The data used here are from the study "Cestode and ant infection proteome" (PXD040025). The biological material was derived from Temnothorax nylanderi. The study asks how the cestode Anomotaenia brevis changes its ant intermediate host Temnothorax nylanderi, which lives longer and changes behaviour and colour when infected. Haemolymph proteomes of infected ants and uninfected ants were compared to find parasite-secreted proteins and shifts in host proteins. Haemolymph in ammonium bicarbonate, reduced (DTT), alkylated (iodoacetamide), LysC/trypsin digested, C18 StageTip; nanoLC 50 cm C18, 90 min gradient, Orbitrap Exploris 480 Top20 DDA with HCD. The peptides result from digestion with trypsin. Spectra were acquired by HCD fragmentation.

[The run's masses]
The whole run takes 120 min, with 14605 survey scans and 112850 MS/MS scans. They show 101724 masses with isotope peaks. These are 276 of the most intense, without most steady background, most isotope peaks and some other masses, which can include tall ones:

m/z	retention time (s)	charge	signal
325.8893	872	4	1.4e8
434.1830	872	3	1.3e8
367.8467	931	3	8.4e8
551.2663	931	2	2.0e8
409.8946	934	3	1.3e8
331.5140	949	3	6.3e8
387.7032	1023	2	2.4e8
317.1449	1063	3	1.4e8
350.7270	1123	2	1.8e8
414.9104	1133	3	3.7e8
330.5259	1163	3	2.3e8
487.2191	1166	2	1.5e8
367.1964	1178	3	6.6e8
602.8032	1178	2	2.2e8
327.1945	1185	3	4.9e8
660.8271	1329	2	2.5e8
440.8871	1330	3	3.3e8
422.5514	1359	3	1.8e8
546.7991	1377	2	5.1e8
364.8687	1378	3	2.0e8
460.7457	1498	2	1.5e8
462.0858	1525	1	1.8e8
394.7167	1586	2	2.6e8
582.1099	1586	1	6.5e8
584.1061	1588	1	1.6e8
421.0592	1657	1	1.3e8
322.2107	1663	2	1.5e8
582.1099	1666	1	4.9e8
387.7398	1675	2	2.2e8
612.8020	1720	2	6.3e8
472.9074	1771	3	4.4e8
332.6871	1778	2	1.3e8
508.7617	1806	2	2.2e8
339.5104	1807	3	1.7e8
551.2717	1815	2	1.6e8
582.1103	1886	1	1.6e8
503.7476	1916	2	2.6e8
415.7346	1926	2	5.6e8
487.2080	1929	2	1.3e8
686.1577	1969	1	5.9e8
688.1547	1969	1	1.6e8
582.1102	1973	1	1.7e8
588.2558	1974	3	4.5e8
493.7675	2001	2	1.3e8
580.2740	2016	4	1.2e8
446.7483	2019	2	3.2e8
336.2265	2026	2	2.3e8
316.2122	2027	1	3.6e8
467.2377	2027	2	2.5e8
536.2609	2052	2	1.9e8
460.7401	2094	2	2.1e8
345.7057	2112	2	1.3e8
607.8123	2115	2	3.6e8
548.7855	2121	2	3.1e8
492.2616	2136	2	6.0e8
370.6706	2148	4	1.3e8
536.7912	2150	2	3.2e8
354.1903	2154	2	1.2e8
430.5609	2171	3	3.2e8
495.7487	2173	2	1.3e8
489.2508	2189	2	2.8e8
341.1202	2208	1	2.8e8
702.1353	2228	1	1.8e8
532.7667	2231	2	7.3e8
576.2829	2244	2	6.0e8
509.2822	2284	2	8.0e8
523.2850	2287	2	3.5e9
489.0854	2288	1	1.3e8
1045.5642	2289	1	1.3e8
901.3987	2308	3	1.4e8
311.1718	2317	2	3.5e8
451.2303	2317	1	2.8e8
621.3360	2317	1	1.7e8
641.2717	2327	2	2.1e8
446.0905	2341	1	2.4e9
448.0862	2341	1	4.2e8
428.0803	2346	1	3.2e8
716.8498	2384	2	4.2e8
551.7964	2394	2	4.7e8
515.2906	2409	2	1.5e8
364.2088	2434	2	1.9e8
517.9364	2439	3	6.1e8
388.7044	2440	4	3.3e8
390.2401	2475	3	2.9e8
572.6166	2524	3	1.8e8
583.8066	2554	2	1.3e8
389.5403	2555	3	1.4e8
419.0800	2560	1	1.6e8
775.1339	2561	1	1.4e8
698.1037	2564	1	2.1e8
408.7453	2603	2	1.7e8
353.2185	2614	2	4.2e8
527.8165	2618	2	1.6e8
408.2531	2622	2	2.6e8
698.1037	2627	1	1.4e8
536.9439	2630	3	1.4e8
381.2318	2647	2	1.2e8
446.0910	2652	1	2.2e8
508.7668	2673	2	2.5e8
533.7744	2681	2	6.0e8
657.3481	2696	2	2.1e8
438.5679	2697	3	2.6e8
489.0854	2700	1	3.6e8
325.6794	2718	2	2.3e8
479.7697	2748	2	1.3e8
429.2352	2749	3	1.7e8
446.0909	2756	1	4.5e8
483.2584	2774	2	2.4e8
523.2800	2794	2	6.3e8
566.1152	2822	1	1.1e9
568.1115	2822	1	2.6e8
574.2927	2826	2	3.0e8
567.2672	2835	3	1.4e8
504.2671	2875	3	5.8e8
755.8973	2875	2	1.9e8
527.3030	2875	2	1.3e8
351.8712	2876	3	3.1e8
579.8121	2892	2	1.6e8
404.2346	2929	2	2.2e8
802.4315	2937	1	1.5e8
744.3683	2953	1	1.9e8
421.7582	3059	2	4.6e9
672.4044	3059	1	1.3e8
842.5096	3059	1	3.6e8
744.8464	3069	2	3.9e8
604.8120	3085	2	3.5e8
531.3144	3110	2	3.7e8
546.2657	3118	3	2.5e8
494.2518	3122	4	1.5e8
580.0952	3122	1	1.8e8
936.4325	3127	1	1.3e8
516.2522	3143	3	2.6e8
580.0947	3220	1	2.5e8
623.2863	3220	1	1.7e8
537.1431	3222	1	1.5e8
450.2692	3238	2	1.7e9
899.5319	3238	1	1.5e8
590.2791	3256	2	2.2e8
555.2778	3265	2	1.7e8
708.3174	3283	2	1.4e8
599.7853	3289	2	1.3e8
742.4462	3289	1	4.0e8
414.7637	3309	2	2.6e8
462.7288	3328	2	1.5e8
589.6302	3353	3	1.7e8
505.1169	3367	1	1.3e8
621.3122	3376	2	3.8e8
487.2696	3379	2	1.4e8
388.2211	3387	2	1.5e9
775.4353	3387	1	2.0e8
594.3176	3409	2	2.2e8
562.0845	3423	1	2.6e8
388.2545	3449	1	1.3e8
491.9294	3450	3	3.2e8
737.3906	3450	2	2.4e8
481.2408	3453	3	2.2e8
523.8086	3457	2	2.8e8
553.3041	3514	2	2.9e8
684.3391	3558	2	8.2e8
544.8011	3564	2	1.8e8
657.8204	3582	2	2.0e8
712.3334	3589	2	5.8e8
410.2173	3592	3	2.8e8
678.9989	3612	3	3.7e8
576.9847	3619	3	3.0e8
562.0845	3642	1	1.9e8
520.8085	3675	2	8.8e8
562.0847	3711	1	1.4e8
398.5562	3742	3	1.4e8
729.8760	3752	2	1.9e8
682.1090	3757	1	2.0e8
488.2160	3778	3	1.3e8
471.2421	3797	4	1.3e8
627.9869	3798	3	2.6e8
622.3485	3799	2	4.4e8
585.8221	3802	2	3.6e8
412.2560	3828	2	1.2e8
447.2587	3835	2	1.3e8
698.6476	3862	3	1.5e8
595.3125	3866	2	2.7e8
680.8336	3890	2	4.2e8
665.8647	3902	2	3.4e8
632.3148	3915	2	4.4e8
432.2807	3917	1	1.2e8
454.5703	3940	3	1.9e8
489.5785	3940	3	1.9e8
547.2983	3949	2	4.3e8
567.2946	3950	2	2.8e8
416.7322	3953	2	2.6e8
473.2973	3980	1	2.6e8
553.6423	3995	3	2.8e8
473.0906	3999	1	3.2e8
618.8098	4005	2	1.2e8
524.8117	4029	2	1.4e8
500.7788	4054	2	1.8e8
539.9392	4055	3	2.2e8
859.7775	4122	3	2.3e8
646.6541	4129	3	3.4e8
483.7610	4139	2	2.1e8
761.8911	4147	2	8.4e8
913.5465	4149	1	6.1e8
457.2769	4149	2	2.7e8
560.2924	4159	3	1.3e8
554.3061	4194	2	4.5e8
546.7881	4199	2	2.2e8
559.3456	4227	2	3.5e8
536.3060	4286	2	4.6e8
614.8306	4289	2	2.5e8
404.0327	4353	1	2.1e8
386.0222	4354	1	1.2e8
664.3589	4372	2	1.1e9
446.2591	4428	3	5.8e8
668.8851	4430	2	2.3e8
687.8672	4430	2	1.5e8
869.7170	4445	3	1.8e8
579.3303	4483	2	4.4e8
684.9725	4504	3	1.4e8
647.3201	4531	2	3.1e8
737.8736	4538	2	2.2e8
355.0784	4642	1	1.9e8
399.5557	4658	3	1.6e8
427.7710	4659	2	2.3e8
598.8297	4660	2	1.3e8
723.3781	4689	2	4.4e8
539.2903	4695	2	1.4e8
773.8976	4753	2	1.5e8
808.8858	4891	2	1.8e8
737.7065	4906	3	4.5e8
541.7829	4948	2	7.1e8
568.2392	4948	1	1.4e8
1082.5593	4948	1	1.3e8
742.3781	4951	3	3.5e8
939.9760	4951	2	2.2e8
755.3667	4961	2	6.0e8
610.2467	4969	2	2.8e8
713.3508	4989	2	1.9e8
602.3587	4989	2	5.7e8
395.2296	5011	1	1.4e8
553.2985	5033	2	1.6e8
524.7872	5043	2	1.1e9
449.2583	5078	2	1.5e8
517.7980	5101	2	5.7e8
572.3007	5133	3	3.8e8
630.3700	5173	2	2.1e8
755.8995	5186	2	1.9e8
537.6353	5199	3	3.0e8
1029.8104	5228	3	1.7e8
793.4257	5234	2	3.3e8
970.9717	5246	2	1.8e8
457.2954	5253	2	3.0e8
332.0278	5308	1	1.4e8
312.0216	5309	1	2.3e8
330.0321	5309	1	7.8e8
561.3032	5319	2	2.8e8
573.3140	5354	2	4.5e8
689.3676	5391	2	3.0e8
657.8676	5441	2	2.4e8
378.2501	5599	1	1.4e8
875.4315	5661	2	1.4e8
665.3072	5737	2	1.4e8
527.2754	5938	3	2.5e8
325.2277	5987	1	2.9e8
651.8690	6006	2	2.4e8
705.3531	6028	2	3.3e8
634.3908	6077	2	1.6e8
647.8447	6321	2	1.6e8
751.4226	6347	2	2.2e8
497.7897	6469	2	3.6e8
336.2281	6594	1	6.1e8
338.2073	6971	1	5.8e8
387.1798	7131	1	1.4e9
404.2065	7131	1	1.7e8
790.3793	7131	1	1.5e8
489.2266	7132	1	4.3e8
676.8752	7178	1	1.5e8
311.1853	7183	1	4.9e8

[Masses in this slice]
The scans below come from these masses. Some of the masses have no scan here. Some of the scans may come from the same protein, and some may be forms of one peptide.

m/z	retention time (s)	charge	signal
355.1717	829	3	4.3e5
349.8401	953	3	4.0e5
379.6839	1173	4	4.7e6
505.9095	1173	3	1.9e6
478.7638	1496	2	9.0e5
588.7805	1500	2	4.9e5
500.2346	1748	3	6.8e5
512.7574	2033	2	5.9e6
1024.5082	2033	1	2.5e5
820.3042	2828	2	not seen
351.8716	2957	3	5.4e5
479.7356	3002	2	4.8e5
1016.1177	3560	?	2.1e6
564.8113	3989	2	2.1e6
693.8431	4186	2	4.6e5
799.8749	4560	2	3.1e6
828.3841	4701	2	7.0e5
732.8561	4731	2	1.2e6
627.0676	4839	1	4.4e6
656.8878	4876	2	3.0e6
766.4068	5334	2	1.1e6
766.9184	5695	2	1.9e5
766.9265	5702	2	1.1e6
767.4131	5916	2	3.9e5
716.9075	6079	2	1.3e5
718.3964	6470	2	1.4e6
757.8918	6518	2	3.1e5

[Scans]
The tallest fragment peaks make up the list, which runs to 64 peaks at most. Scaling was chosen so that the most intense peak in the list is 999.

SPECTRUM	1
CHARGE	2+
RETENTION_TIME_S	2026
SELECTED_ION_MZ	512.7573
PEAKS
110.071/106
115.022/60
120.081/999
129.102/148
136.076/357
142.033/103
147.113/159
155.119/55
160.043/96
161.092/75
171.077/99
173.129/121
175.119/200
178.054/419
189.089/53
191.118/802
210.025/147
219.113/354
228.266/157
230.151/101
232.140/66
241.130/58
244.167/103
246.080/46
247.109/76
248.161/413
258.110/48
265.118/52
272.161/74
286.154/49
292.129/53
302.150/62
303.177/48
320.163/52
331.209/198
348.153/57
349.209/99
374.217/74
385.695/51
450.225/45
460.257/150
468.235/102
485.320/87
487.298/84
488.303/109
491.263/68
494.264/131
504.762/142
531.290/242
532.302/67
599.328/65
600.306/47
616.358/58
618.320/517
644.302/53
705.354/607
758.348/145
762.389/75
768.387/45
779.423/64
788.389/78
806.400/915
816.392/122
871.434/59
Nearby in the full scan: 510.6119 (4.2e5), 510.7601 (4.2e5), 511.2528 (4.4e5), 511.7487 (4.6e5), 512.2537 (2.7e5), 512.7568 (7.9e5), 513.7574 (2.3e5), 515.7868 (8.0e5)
Leading candidate: AFTSSAEVGR [0.99]
Assignments:
mz,ion
120.081,imm. F
161.092,int TS-CO
171.077,int TS-H2O
175.119,y(1)
189.089,int TS
191.118,a(2)
219.113,b(2)
232.140,y(2)
302.150,b(3)-H2O
320.163,b(3)
331.209,y(3)
460.257,y(4)
468.235,y(9)-H2O^2
531.290,y(5)
600.306,y(6)-H2O
618.320,y(6)
705.354,y(7)
788.389,y(8)-H2O
806.400,y(8)

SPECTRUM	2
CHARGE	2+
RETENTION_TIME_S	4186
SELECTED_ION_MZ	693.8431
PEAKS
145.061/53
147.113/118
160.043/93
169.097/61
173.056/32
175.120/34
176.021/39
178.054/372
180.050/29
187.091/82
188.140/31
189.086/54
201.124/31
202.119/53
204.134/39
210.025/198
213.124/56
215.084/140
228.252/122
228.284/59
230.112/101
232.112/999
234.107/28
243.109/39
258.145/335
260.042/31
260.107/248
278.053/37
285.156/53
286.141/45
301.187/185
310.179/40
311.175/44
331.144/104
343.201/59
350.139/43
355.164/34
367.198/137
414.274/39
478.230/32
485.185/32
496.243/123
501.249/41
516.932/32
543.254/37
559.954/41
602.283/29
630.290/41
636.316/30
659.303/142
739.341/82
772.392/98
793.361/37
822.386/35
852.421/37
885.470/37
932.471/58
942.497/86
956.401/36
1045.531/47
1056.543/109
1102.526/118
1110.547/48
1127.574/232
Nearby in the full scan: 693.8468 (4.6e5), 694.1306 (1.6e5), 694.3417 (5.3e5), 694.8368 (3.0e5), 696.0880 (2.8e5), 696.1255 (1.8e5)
Leading candidate: C(cam)VANGLLYEGYK [0.99]
Assignments:
mz,ion
147.113,y(1)
232.112,a(2)
243.109,int ANG
260.107,b(2)
285.156,int VAN
310.179,y(2)
331.144,b(3)
350.139,int YEG
367.198,y(3)
478.230,y(4)-H2O
485.185,b(5)-NH3
496.243,y(4)
659.303,y(5)
772.392,y(6)
885.470,y(7)
942.497,y(8)
1056.543,y(9)
1110.547,y(10)-NH3
1127.574,y(10)

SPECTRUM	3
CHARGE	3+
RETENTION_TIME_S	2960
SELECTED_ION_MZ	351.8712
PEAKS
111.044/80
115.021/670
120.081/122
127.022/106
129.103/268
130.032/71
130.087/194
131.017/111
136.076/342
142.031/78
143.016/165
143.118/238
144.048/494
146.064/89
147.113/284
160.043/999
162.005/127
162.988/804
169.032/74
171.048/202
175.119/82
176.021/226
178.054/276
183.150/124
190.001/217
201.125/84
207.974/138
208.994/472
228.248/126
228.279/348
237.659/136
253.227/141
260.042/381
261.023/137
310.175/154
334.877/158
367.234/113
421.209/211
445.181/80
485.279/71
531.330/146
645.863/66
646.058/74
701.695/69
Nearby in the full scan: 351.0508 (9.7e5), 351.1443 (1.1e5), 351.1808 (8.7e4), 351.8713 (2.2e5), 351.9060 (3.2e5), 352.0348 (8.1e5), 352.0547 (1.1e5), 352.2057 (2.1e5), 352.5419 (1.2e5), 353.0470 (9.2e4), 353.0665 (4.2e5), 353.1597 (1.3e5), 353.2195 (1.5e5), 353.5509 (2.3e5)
Leading candidate: no peptide assigned

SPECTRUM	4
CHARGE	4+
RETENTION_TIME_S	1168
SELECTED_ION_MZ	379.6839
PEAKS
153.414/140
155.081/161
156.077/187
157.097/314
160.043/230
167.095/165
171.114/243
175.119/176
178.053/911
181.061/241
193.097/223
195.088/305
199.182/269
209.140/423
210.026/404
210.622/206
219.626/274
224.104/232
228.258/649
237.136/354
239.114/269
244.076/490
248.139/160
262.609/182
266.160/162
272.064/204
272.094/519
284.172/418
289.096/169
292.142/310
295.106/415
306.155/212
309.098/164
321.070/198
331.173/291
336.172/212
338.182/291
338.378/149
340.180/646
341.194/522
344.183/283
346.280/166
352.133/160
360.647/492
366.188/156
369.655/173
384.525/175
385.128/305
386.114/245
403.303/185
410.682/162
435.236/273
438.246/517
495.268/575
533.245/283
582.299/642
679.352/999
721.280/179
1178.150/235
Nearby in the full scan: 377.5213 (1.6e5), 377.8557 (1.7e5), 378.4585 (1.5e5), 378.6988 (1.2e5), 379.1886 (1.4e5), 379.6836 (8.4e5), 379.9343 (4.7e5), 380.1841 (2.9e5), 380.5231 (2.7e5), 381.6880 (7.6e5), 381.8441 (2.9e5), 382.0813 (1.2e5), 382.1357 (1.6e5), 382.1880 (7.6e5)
Leading candidate: QC(cam)NPTHVPSGPGHK [0.99]
Assignments:
mz,ion
219.626,y(4)^2
248.139,y(5)^2
266.160,y(2)-H2O
284.172,y(2)
289.096,b(2)
292.142,int PGH
331.173,y(7)-H2O^2
338.182,int THV
340.180,y(7)^2
341.194,y(3)
360.647,b(6)-H2O^2
369.655,b(6)^2
385.128,b(3)-H2O
386.114,b(3)-NH3
435.236,int PTHV
438.246,y(4)
495.268,y(5)
533.245,int PSGPGH
582.299,y(6)
679.352,y(7)
721.280,b(6)-NH3

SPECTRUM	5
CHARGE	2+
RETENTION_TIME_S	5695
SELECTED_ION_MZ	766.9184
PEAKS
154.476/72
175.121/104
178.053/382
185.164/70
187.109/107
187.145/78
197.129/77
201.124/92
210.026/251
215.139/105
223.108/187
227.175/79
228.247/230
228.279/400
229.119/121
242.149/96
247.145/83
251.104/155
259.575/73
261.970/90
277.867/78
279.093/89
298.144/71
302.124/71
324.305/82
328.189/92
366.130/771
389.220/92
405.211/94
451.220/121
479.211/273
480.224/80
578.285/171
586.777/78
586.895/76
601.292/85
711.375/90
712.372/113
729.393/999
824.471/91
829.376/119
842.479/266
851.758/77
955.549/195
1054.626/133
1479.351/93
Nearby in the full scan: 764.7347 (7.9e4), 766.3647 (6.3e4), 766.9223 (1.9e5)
Leading candidate: SYDIVILPGGLNGSK [0.99]
Assignments:
mz,ion
201.124,int DI-CO
223.108,a(2)
227.175,int IL
229.119,int DI
251.104,b(2)
328.189,int DIV
366.130,b(3)
405.211,y(4)
451.220,a(4)
479.211,b(4)
578.285,b(5)
711.375,y(8)-H2O
712.372,y(8)-NH3
729.393,y(8)
824.471,y(9)-H2O
842.479,y(9)
955.549,y(10)
1054.626,y(11)

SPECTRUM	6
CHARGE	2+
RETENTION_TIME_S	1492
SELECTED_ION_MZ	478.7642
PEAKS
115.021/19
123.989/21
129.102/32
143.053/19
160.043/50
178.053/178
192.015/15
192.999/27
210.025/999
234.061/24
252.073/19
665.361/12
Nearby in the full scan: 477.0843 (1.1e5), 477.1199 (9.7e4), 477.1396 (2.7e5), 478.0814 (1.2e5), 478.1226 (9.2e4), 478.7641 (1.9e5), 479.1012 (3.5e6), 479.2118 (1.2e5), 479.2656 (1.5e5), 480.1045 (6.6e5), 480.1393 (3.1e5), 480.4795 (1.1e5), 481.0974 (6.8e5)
Leading candidate: KYTFAQAK [0.60]
Assignments:
mz,ion
129.102,y(1)-H2O
665.361,y(6)

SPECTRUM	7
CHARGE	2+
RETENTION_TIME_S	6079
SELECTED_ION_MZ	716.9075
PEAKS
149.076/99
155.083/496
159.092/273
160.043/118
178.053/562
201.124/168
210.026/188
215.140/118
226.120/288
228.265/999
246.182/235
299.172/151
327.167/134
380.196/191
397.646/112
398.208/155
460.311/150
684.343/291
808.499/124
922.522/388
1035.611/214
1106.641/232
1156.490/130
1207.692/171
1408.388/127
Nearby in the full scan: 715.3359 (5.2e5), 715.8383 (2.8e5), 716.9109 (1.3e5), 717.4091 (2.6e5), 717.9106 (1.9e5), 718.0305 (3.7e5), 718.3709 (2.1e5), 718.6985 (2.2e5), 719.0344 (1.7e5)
Leading candidate: GPATAIDFSLTIVK [0.99]
Assignments:
mz,ion
155.083,b(2)
201.124,int SL
215.140,int LT
226.120,b(3)
246.182,y(2)
299.172,a(4)
327.167,b(4)
380.196,b(5)-H2O
398.208,b(5)
460.311,y(4)
922.522,y(8)
1035.611,y(9)
1106.641,y(10)
1207.692,y(11)

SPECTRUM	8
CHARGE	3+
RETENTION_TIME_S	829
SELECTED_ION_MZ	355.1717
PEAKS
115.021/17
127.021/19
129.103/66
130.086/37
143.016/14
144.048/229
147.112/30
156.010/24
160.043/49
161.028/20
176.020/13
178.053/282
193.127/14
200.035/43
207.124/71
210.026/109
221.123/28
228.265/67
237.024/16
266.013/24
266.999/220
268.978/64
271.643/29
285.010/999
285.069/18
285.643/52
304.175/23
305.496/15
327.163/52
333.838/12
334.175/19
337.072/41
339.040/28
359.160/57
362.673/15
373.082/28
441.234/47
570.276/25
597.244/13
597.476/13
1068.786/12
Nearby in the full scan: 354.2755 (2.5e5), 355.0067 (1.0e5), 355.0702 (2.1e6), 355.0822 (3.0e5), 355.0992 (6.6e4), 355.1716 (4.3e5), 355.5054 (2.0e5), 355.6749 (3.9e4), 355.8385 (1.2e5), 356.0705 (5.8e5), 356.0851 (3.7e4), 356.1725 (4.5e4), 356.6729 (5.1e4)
Leading candidate: RFHEM(ox)AEK [0.90]
Assignments:
mz,ion
129.103,y(1)-H2O
130.086,y(1)-NH3
147.112,y(1)
221.123,b(3)^2
285.643,b(4)^2
304.175,b(2)
333.838,p-CH4SO^3
359.160,b(5)^2
441.234,b(3)
570.276,b(4)

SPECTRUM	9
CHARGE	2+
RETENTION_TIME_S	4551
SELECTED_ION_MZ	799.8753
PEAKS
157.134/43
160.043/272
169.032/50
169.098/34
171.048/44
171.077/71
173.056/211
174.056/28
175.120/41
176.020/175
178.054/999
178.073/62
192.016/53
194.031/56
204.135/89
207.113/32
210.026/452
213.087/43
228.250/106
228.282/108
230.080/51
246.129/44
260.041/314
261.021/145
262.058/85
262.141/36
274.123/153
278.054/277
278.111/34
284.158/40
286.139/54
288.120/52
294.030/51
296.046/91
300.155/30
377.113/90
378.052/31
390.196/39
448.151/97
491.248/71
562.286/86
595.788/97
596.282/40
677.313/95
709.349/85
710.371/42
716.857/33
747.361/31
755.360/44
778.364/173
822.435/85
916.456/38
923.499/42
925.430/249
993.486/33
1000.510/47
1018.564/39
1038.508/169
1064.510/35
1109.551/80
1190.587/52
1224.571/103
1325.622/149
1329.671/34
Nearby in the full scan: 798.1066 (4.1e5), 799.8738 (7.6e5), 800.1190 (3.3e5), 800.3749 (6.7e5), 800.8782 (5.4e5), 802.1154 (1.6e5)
Leading candidate: IC(cam)TDALFTDATQDK [0.99]
Assignments:
mz,ion
246.129,a(2)
262.141,y(2)
274.123,b(2)
288.120,int TDA
300.155,int DAL
377.113,int C(cam)TD
390.196,y(3)
448.151,int C(cam)TDA
491.248,y(4)
562.286,y(5)
677.313,y(6)
778.364,y(7)
925.430,y(8)
1038.508,y(9)
1109.551,y(10)
1224.571,y(11)
1325.622,y(12)

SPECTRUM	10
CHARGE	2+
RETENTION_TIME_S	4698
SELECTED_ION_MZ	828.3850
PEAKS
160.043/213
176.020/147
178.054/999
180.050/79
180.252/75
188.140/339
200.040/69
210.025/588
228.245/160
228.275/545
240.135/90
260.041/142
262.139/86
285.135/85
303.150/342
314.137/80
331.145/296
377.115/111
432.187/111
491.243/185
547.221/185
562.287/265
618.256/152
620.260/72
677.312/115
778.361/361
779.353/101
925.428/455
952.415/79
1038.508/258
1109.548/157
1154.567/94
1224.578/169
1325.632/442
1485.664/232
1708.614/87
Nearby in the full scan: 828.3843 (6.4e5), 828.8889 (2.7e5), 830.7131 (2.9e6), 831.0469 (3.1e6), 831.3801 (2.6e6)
Against scan 9, this peptide measures about 57.02 Da heavier. Recurring here: that scan's y(5), y(6), y(7), y(8), y(9), y(10), y(11) and y(12). Moved by the same mass: scan 9's b(2) to 331.145.
Leading candidate: (cam)-IC(cam)TDALFTDATQDK [0.85]
Assignments:
mz,ion
262.139,y(2)
303.150,a(2)
331.145,b(2)
377.115,int C(cam)TD
432.187,b(3)
491.243,y(4)
547.221,b(4)
562.287,y(5)
618.256,b(5)
677.312,y(6)
778.361,y(7)
925.428,y(8)
1038.508,y(9)
1109.548,y(10)
1224.578,y(11)
1325.632,y(12)
1485.664,y(13)

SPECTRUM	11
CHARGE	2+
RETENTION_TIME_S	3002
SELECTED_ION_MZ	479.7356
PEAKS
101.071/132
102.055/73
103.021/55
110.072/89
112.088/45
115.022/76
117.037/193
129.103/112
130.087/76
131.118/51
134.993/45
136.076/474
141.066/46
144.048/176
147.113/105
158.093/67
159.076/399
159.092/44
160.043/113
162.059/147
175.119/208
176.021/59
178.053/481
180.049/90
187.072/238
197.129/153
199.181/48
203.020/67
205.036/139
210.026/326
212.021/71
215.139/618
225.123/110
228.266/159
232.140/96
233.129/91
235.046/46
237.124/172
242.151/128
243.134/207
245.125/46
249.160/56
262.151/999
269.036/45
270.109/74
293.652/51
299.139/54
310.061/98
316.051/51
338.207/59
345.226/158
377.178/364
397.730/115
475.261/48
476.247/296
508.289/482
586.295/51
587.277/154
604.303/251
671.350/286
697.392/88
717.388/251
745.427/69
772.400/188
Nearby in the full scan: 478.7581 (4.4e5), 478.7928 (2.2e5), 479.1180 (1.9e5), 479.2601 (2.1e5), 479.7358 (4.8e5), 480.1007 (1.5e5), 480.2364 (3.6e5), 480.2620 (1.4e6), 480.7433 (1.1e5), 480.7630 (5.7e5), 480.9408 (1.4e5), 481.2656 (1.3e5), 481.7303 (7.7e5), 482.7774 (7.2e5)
Leading candidate: DATYYIGR [0.99]
Assignments:
mz,ion
112.088,imm. R-NH3
136.076,imm. Y
158.093,y(1)-NH3
159.076,a(2)
175.119,y(1)
187.072,b(2)
232.140,y(2)
270.109,b(3)-H2O
345.226,y(3)
508.289,y(4)
671.350,y(5)
772.400,y(6)

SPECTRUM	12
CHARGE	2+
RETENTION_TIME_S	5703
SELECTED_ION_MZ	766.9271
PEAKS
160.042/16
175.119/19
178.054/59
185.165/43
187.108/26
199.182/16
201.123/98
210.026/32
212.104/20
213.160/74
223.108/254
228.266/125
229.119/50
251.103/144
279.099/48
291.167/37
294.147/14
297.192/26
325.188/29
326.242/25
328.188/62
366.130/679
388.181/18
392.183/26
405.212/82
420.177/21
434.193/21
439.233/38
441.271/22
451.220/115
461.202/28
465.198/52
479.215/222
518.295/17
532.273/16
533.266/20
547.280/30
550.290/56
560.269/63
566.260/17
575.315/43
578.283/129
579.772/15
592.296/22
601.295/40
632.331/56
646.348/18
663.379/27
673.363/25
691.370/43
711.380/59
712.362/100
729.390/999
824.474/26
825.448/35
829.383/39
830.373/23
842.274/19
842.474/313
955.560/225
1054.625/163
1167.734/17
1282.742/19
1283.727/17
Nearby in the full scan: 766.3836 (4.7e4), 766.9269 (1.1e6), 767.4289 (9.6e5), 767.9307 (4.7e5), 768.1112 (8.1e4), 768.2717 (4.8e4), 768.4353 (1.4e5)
The same precursor as scan 5 and at about the same time. Recurring here: scan 5's b(3), b(4), b(5), y(4), y(8), y(9), y(10) and y(11).
Leading candidate: SYDIVILPGGLNGSK [0.90]
Assignments:
mz,ion
185.165,int IV-CO
201.123,int DI-CO
212.104,int PGG
213.160,int IV
223.108,a(2)
229.119,int DI
251.103,b(2)
279.099,int YD
291.167,y(3)
325.188,int LPGG
326.242,int IVI
328.188,int DIV
366.130,b(3)
388.181,y(4)-NH3
392.183,int YDI
405.212,y(4)
439.233,int PGGLN
441.271,int DIVI
451.220,a(4)
461.202,b(4)-H2O
479.215,b(4)
518.295,y(5)
550.290,a(5)
560.269,b(5)-H2O
575.315,y(6)
578.283,b(5)
632.331,y(7)
673.363,b(6)-H2O
691.370,b(6)
711.380,y(8)-H2O
712.362,y(8)-NH3
729.390,y(8)
825.448,y(9)-NH3
842.474,y(9)
955.560,y(10)
1054.625,y(11)
1282.742,y(13)

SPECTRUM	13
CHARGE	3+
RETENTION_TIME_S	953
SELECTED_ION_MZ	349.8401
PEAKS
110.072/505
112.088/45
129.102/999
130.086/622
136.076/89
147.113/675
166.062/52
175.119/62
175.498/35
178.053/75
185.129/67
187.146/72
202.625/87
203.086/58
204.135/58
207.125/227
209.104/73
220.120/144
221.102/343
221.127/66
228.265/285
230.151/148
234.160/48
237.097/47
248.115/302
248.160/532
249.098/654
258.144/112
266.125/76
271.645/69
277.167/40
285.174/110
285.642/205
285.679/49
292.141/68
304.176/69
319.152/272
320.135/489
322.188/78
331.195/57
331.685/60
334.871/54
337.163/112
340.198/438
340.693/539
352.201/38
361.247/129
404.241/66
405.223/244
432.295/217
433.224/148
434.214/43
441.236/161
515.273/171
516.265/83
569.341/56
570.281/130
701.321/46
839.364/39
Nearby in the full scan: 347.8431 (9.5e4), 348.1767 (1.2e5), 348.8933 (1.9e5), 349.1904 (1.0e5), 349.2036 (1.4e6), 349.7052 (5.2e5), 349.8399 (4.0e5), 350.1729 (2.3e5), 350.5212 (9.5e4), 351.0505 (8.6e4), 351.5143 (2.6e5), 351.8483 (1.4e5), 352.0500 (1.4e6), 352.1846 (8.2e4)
Relative to scan 8, the neutral mass is about 15.99 Da lighter. The peaks in common include that scan's b(2), b(3), b(4), b(4)^2 and y(1).
Leading candidate: RFHEMAEK [0.95]
Assignments:
mz,ion
110.072,imm. H
112.088,imm. R-NH3
129.102,y(1)-H2O
130.086,y(1)-NH3
147.113,y(1)
258.144,y(2)-H2O
285.642,b(4)^2
304.176,b(2)
441.236,b(3)
570.281,b(4)
701.321,b(5)

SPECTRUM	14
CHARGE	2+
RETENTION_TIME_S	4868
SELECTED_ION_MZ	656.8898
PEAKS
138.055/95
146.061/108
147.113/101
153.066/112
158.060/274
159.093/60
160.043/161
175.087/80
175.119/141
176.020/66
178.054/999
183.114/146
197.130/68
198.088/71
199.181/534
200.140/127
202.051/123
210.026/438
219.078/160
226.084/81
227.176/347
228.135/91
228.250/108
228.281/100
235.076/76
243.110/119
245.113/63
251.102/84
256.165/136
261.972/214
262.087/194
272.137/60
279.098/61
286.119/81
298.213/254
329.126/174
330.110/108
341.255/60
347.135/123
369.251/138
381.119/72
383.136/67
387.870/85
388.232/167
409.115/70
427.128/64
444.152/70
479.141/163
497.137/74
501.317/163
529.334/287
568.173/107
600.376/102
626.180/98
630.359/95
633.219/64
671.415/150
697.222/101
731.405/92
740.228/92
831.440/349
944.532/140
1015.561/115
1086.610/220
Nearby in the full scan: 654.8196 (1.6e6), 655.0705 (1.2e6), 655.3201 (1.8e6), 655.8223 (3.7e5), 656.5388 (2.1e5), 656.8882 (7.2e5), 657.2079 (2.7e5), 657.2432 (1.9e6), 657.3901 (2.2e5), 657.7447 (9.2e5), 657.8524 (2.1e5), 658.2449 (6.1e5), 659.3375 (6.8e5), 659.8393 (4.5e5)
Leading candidate: LIAAIC(cam)AAPTALK [0.99]
Assignments:
mz,ion
147.113,y(1)
199.181,a(2)
227.176,b(2)
256.165,int IAA
298.213,b(3)
341.255,a(4)
369.251,b(4)
529.334,y(5)
600.376,y(6)
671.415,y(7)
831.440,y(8)
944.532,y(9)
1015.561,y(10)
1086.610,y(11)

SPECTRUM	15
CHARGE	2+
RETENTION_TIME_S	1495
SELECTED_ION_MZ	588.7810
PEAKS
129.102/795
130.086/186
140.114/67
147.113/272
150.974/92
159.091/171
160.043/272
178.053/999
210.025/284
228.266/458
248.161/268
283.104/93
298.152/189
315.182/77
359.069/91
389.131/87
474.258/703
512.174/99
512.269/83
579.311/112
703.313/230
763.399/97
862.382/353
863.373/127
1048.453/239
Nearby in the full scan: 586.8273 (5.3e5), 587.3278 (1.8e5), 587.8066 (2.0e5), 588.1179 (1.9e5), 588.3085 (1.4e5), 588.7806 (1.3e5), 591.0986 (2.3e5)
Leading candidate: KWSDADPETK [0.99]
Assignments:
mz,ion
129.102,y(1)-H2O
130.086,y(1)-NH3
147.113,y(1)
159.091,imm. W
248.161,y(2)
298.152,b(2)-NH3
315.182,b(2)
389.131,int SDAD
474.258,y(4)
703.313,b(6)
862.382,y(8)
1048.453,y(9)

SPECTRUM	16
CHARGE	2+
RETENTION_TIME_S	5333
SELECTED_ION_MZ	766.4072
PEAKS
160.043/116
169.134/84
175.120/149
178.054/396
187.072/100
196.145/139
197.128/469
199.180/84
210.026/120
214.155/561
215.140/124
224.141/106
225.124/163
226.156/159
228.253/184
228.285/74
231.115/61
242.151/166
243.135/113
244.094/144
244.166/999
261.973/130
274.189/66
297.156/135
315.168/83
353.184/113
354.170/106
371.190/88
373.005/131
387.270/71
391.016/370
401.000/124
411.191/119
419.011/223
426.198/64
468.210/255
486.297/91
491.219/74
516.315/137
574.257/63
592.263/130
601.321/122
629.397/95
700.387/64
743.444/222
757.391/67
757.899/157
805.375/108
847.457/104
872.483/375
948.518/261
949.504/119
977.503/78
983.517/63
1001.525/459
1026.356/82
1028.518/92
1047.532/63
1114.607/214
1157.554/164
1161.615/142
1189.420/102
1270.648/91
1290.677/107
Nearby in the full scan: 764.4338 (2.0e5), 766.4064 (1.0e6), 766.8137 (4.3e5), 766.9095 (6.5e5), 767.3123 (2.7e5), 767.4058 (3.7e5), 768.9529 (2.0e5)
Leading candidate: QLEGGVTFVDEIPK [0.99]
Assignments:
mz,ion
214.155,a(2)
224.141,b(2)-H2O
225.124,b(2)-NH3
226.156,y(2)-H2O
242.151,b(2)
244.094,int EGG
244.166,y(2)
315.168,int GGVT
353.184,b(3)-H2O
354.170,b(3)-NH3
371.190,b(3)
411.191,b(4)-NH3
468.210,b(5)-NH3
486.297,y(4)
491.219,int FVDE
601.321,y(5)
700.387,y(6)
757.391,p-H2O^2
757.899,p-NH3^2
847.457,y(7)
948.518,y(8)
1028.518,b(10)-H2O
1157.554,b(11)-H2O
1161.615,y(11)
1270.648,b(12)-H2O
1290.677,y(12)

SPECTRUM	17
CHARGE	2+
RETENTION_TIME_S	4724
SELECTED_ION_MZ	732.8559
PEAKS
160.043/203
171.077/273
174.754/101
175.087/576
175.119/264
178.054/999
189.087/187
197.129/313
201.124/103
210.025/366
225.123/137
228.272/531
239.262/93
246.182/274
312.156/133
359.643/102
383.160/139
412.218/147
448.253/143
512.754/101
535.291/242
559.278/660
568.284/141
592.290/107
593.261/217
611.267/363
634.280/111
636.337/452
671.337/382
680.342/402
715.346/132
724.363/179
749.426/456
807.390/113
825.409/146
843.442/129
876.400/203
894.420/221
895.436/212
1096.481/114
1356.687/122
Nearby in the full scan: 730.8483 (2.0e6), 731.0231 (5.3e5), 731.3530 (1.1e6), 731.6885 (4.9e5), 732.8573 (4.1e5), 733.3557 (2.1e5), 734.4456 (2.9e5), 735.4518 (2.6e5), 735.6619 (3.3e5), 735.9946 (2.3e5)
Leading candidate: unknown

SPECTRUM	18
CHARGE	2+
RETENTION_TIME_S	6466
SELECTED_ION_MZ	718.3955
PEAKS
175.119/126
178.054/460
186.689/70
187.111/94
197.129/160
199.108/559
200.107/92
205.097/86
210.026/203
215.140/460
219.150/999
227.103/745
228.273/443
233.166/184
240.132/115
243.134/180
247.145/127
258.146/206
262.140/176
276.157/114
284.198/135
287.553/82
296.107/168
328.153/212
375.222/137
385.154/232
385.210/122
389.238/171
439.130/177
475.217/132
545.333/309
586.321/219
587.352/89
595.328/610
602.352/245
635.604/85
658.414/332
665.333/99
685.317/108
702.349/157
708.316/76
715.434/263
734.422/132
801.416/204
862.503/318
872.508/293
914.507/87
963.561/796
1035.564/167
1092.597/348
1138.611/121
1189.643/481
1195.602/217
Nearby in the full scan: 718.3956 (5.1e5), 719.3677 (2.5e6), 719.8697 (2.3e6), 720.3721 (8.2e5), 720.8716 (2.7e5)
Leading candidate: FVPETFLNVLEK [0.99]
Assignments:
mz,ion
219.150,a(2)
247.145,b(2)
258.146,y(2)-H2O
276.157,y(2)
328.153,int PET
389.238,y(3)
475.217,int PETF
586.321,y(10)-H2O^2
595.328,y(10)^2
602.352,y(5)
702.349,int PETFLN
715.434,y(6)
862.503,y(7)
963.561,y(8)
1092.597,y(9)
1189.643,y(10)
Probably co-isolated: EIC(cam)YDVLGLLDK (2+), giving b(2) 243.134, y(2) 262.140, y(3) 375.222, y(5) 545.333, y(6) 658.414, y(8) 872.508, y(10) 1195.602

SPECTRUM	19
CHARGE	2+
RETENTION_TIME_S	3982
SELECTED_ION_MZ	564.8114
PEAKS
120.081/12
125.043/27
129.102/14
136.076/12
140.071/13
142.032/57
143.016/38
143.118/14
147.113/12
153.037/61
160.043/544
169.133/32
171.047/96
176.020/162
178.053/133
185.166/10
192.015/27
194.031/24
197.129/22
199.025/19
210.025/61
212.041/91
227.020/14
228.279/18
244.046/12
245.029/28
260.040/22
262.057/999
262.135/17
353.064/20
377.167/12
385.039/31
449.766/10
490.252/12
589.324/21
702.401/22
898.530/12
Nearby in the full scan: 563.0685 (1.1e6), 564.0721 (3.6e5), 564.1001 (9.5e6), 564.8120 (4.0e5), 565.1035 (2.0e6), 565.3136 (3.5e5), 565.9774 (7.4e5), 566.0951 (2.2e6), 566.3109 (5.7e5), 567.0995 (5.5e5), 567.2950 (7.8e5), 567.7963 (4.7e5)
Leading candidate: ETPVIVIDDK [0.90]
Assignments:
mz,ion
129.102,y(1)-H2O
147.113,y(1)
262.135,y(2)
377.167,y(3)
449.766,y(8)^2
490.252,y(4)
589.324,y(5)
702.401,y(6)
898.530,y(8)

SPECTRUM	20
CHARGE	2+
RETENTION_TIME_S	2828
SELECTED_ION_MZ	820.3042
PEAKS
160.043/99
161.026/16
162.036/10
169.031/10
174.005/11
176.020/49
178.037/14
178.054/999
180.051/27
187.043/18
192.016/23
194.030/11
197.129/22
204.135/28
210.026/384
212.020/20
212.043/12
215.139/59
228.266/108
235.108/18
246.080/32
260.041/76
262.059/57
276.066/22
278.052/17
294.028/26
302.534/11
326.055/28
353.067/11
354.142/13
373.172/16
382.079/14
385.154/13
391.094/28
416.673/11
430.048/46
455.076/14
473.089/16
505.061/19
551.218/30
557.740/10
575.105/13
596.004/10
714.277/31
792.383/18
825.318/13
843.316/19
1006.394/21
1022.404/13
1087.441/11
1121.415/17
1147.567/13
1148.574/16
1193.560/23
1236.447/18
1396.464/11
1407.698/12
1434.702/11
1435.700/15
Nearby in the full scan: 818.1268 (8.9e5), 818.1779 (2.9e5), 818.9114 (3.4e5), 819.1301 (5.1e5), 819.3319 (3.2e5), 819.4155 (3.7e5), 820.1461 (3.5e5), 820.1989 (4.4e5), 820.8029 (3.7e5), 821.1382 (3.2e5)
Leading candidate: ELC(cam)DDYEYC(cam)EDK selected as M+1 [0.90]
Assignments:
mz,ion
215.139,a(2)
373.172,y(3)-H2O
385.154,b(3)-H2O
551.218,y(4)
714.277,y(5)
825.318,y(6)-H2O
843.316,y(6)
1006.394,y(7)
1121.415,y(8)
1236.447,y(9)
1396.464,y(10)

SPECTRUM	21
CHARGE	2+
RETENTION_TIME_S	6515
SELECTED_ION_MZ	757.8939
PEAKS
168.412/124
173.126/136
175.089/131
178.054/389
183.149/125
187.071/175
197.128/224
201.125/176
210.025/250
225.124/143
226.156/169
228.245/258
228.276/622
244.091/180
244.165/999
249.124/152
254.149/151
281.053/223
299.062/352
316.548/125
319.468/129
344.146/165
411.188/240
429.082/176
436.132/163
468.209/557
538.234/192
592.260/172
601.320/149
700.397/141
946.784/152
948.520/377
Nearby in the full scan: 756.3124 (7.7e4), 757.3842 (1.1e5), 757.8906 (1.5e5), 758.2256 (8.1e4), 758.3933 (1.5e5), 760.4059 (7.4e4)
Against scan 16, the neutral mass is about 17.03 Da lighter. The peaks in common include scan 16's y(2) and y(5). Shifted by that mass: that scan's b(2) to 225.124.
Leading candidate: (pyro)-QLEGGVTFVDEIPK [0.99]
Assignments:
mz,ion
197.128,a(2)
225.124,b(2)
226.156,y(2)-H2O
244.091,int EGG
244.165,y(2)
344.146,int VDE
411.188,b(4)
468.209,b(5)
601.320,y(5)

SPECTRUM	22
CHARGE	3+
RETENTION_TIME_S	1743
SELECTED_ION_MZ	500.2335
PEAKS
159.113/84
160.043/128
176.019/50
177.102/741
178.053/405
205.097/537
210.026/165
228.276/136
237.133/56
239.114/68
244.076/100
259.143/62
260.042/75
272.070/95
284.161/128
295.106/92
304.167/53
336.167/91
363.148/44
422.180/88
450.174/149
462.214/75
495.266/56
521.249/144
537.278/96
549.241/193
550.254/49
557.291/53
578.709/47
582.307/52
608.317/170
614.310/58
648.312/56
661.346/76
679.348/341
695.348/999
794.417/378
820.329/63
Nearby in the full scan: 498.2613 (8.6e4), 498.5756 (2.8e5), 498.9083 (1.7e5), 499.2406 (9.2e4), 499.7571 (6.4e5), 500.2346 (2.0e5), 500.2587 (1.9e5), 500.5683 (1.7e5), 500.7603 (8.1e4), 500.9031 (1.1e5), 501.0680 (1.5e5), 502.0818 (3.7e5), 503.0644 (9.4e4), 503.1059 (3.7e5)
Against scan 4, the neutral mass is about 17.03 Da lighter. The peaks in common include scan 4's y(5), y(6) and y(7). Shifted by that mass: scan 4's b(2) to 272.070.
Leading candidate: (pyro)-QC(cam)NPTHVPSGPGHK [0.90]
Assignments:
mz,ion
244.076,a(2)
272.070,b(2)
495.266,y(5)
557.291,y(11)^2
582.307,y(6)
614.310,y(12)^2
661.346,y(7)-H2O
679.348,y(7)
820.329,b(7)

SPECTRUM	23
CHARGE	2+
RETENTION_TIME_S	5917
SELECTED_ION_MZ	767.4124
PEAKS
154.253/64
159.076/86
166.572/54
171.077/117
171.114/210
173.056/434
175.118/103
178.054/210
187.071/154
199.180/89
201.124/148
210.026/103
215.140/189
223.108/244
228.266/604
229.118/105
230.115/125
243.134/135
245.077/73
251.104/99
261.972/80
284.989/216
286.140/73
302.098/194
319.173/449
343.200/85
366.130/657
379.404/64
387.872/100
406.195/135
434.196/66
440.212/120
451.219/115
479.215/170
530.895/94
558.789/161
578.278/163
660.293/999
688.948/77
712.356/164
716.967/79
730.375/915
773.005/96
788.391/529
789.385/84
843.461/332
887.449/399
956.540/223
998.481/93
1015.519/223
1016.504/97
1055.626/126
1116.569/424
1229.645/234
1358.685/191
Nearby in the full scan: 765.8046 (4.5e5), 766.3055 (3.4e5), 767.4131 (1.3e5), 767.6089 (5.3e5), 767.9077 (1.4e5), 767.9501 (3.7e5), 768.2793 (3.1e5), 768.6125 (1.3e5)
Against scan 12, the neutral mass is about 0.97 Da heavier. The peaks in common include that scan's b(2), b(3), b(4) and b(5). Moved by the same mass: that scan's y(8) to 730.375, y(9) to 843.461, y(10) to 956.540.
Leading candidate: SYDIVILPGGLN(deam)GSK [0.90]
Assignments:
mz,ion
223.108,a(2)
251.104,b(2)
286.140,int GLN(deam)
366.130,b(3)
406.195,y(4)
440.212,int PGGLN(deam)
451.219,a(4)
479.215,b(4)
578.278,b(5)
712.356,y(8)-H2O
730.375,y(8)
843.461,y(9)
956.540,y(10)
1055.626,y(11)

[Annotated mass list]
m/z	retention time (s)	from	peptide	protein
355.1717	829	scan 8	RFHEM(ox)AEK	High mobility group protein DSP1-like (A0A6J1PDV3)
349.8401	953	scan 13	RFHEMAEK	High mobility group protein DSP1-like (A0A6J1PDV3)
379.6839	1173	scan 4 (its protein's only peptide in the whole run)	QC(cam)NPTHVPSGPGHK	Uncharacterized protein (A0A4S2KRH5) (rests on one peptide)
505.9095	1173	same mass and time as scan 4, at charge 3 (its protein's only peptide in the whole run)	QC(cam)NPTHVPSGPGHK	Uncharacterized protein (A0A4S2KRH5) (rests on one peptide)
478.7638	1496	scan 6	KYTFAQAK (uncertain)	Luciferin 4-monooxygenase (A0A4S2L650), if the peptide is right
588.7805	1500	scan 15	KWSDADPETK	High mobility group protein DSP1-like (A0A6J1PDV3)
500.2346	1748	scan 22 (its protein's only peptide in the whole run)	(pyro)-QC(cam)NPTHVPSGPGHK	Uncharacterized protein (A0A4S2KRH5) (rests on one peptide)
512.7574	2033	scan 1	AFTSSAEVGR	Protein dj-1beta-like (A0A6J1QPY5)
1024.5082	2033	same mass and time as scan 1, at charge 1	AFTSSAEVGR	Protein dj-1beta-like (A0A6J1QPY5)
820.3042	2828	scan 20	ELC(cam)DDYEYC(cam)EDK selected as M+1	Protein dj-1beta-like (A0A6J1QPY5)
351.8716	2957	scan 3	not assigned	-
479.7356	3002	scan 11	DATYYIGR	Luciferin 4-monooxygenase (A0A4S2L650)
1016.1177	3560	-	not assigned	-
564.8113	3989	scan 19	ETPVIVIDDK	Luciferin 4-monooxygenase (A0A4S2L650)
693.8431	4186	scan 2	C(cam)VANGLLYEGYK	Protein dj-1beta-like (A0A6J1QPY5)
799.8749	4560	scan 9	IC(cam)TDALFTDATQDK	Protein dj-1beta-like (A0A6J1QPY5)
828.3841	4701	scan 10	(cam)-IC(cam)TDALFTDATQDK	Protein dj-1beta-like (A0A6J1QPY5)
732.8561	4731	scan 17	not assigned	-
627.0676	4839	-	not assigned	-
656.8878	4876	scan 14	LIAAIC(cam)AAPTALK	Protein dj-1beta-like (A0A6J1QPY5)
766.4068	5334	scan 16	QLEGGVTFVDEIPK	Luciferin 4-monooxygenase (A0A4S2L650)
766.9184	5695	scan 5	SYDIVILPGGLNGSK	Protein dj-1beta-like (A0A6J1QPY5)
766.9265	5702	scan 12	SYDIVILPGGLNGSK	Protein dj-1beta-like (A0A6J1QPY5)
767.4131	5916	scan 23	SYDIVILPGGLN(deam)GSK	Protein dj-1beta-like (A0A6J1QPY5)
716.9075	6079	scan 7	GPATAIDFSLTIVK	Protein dj-1beta-like (A0A6J1QPY5)
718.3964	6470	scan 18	FVPETFLNVLEK	Luciferin 4-monooxygenase (A0A4S2L650)
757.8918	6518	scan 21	(pyro)-QLEGGVTFVDEIPK	Luciferin 4-monooxygenase (A0A4S2L650)

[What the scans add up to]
- Scans 1, 2, 5, 7, 9, 10, 12, 14, 20 and 23: 7 peptides of Protein dj-1beta-like (LOC112462774, A0A6J1QPY5, Temnothorax curvispinosus). These scans cover residues 58-96, 107-119, 138-149, 161-174 and 184-195 of its 195 residues.
- Scans 8, 13 and 15: 2 peptides of High mobility group protein DSP1-like (LOC112451897, A0A6J1PDV3, Temnothorax curvispinosus). These scans cover residues 59-66 and 138-147 of its 203 residues.
- Scans 11, 16, 18, 19 and 21: 4 peptides of Luciferin 4-monooxygenase (DBV15_06076, A0A4S2L650, Temnothorax longispinosus). These scans cover residues 96-103, 185-194, 307-318 and 553-566 of its 583 residues. Scan 6 may belong here too.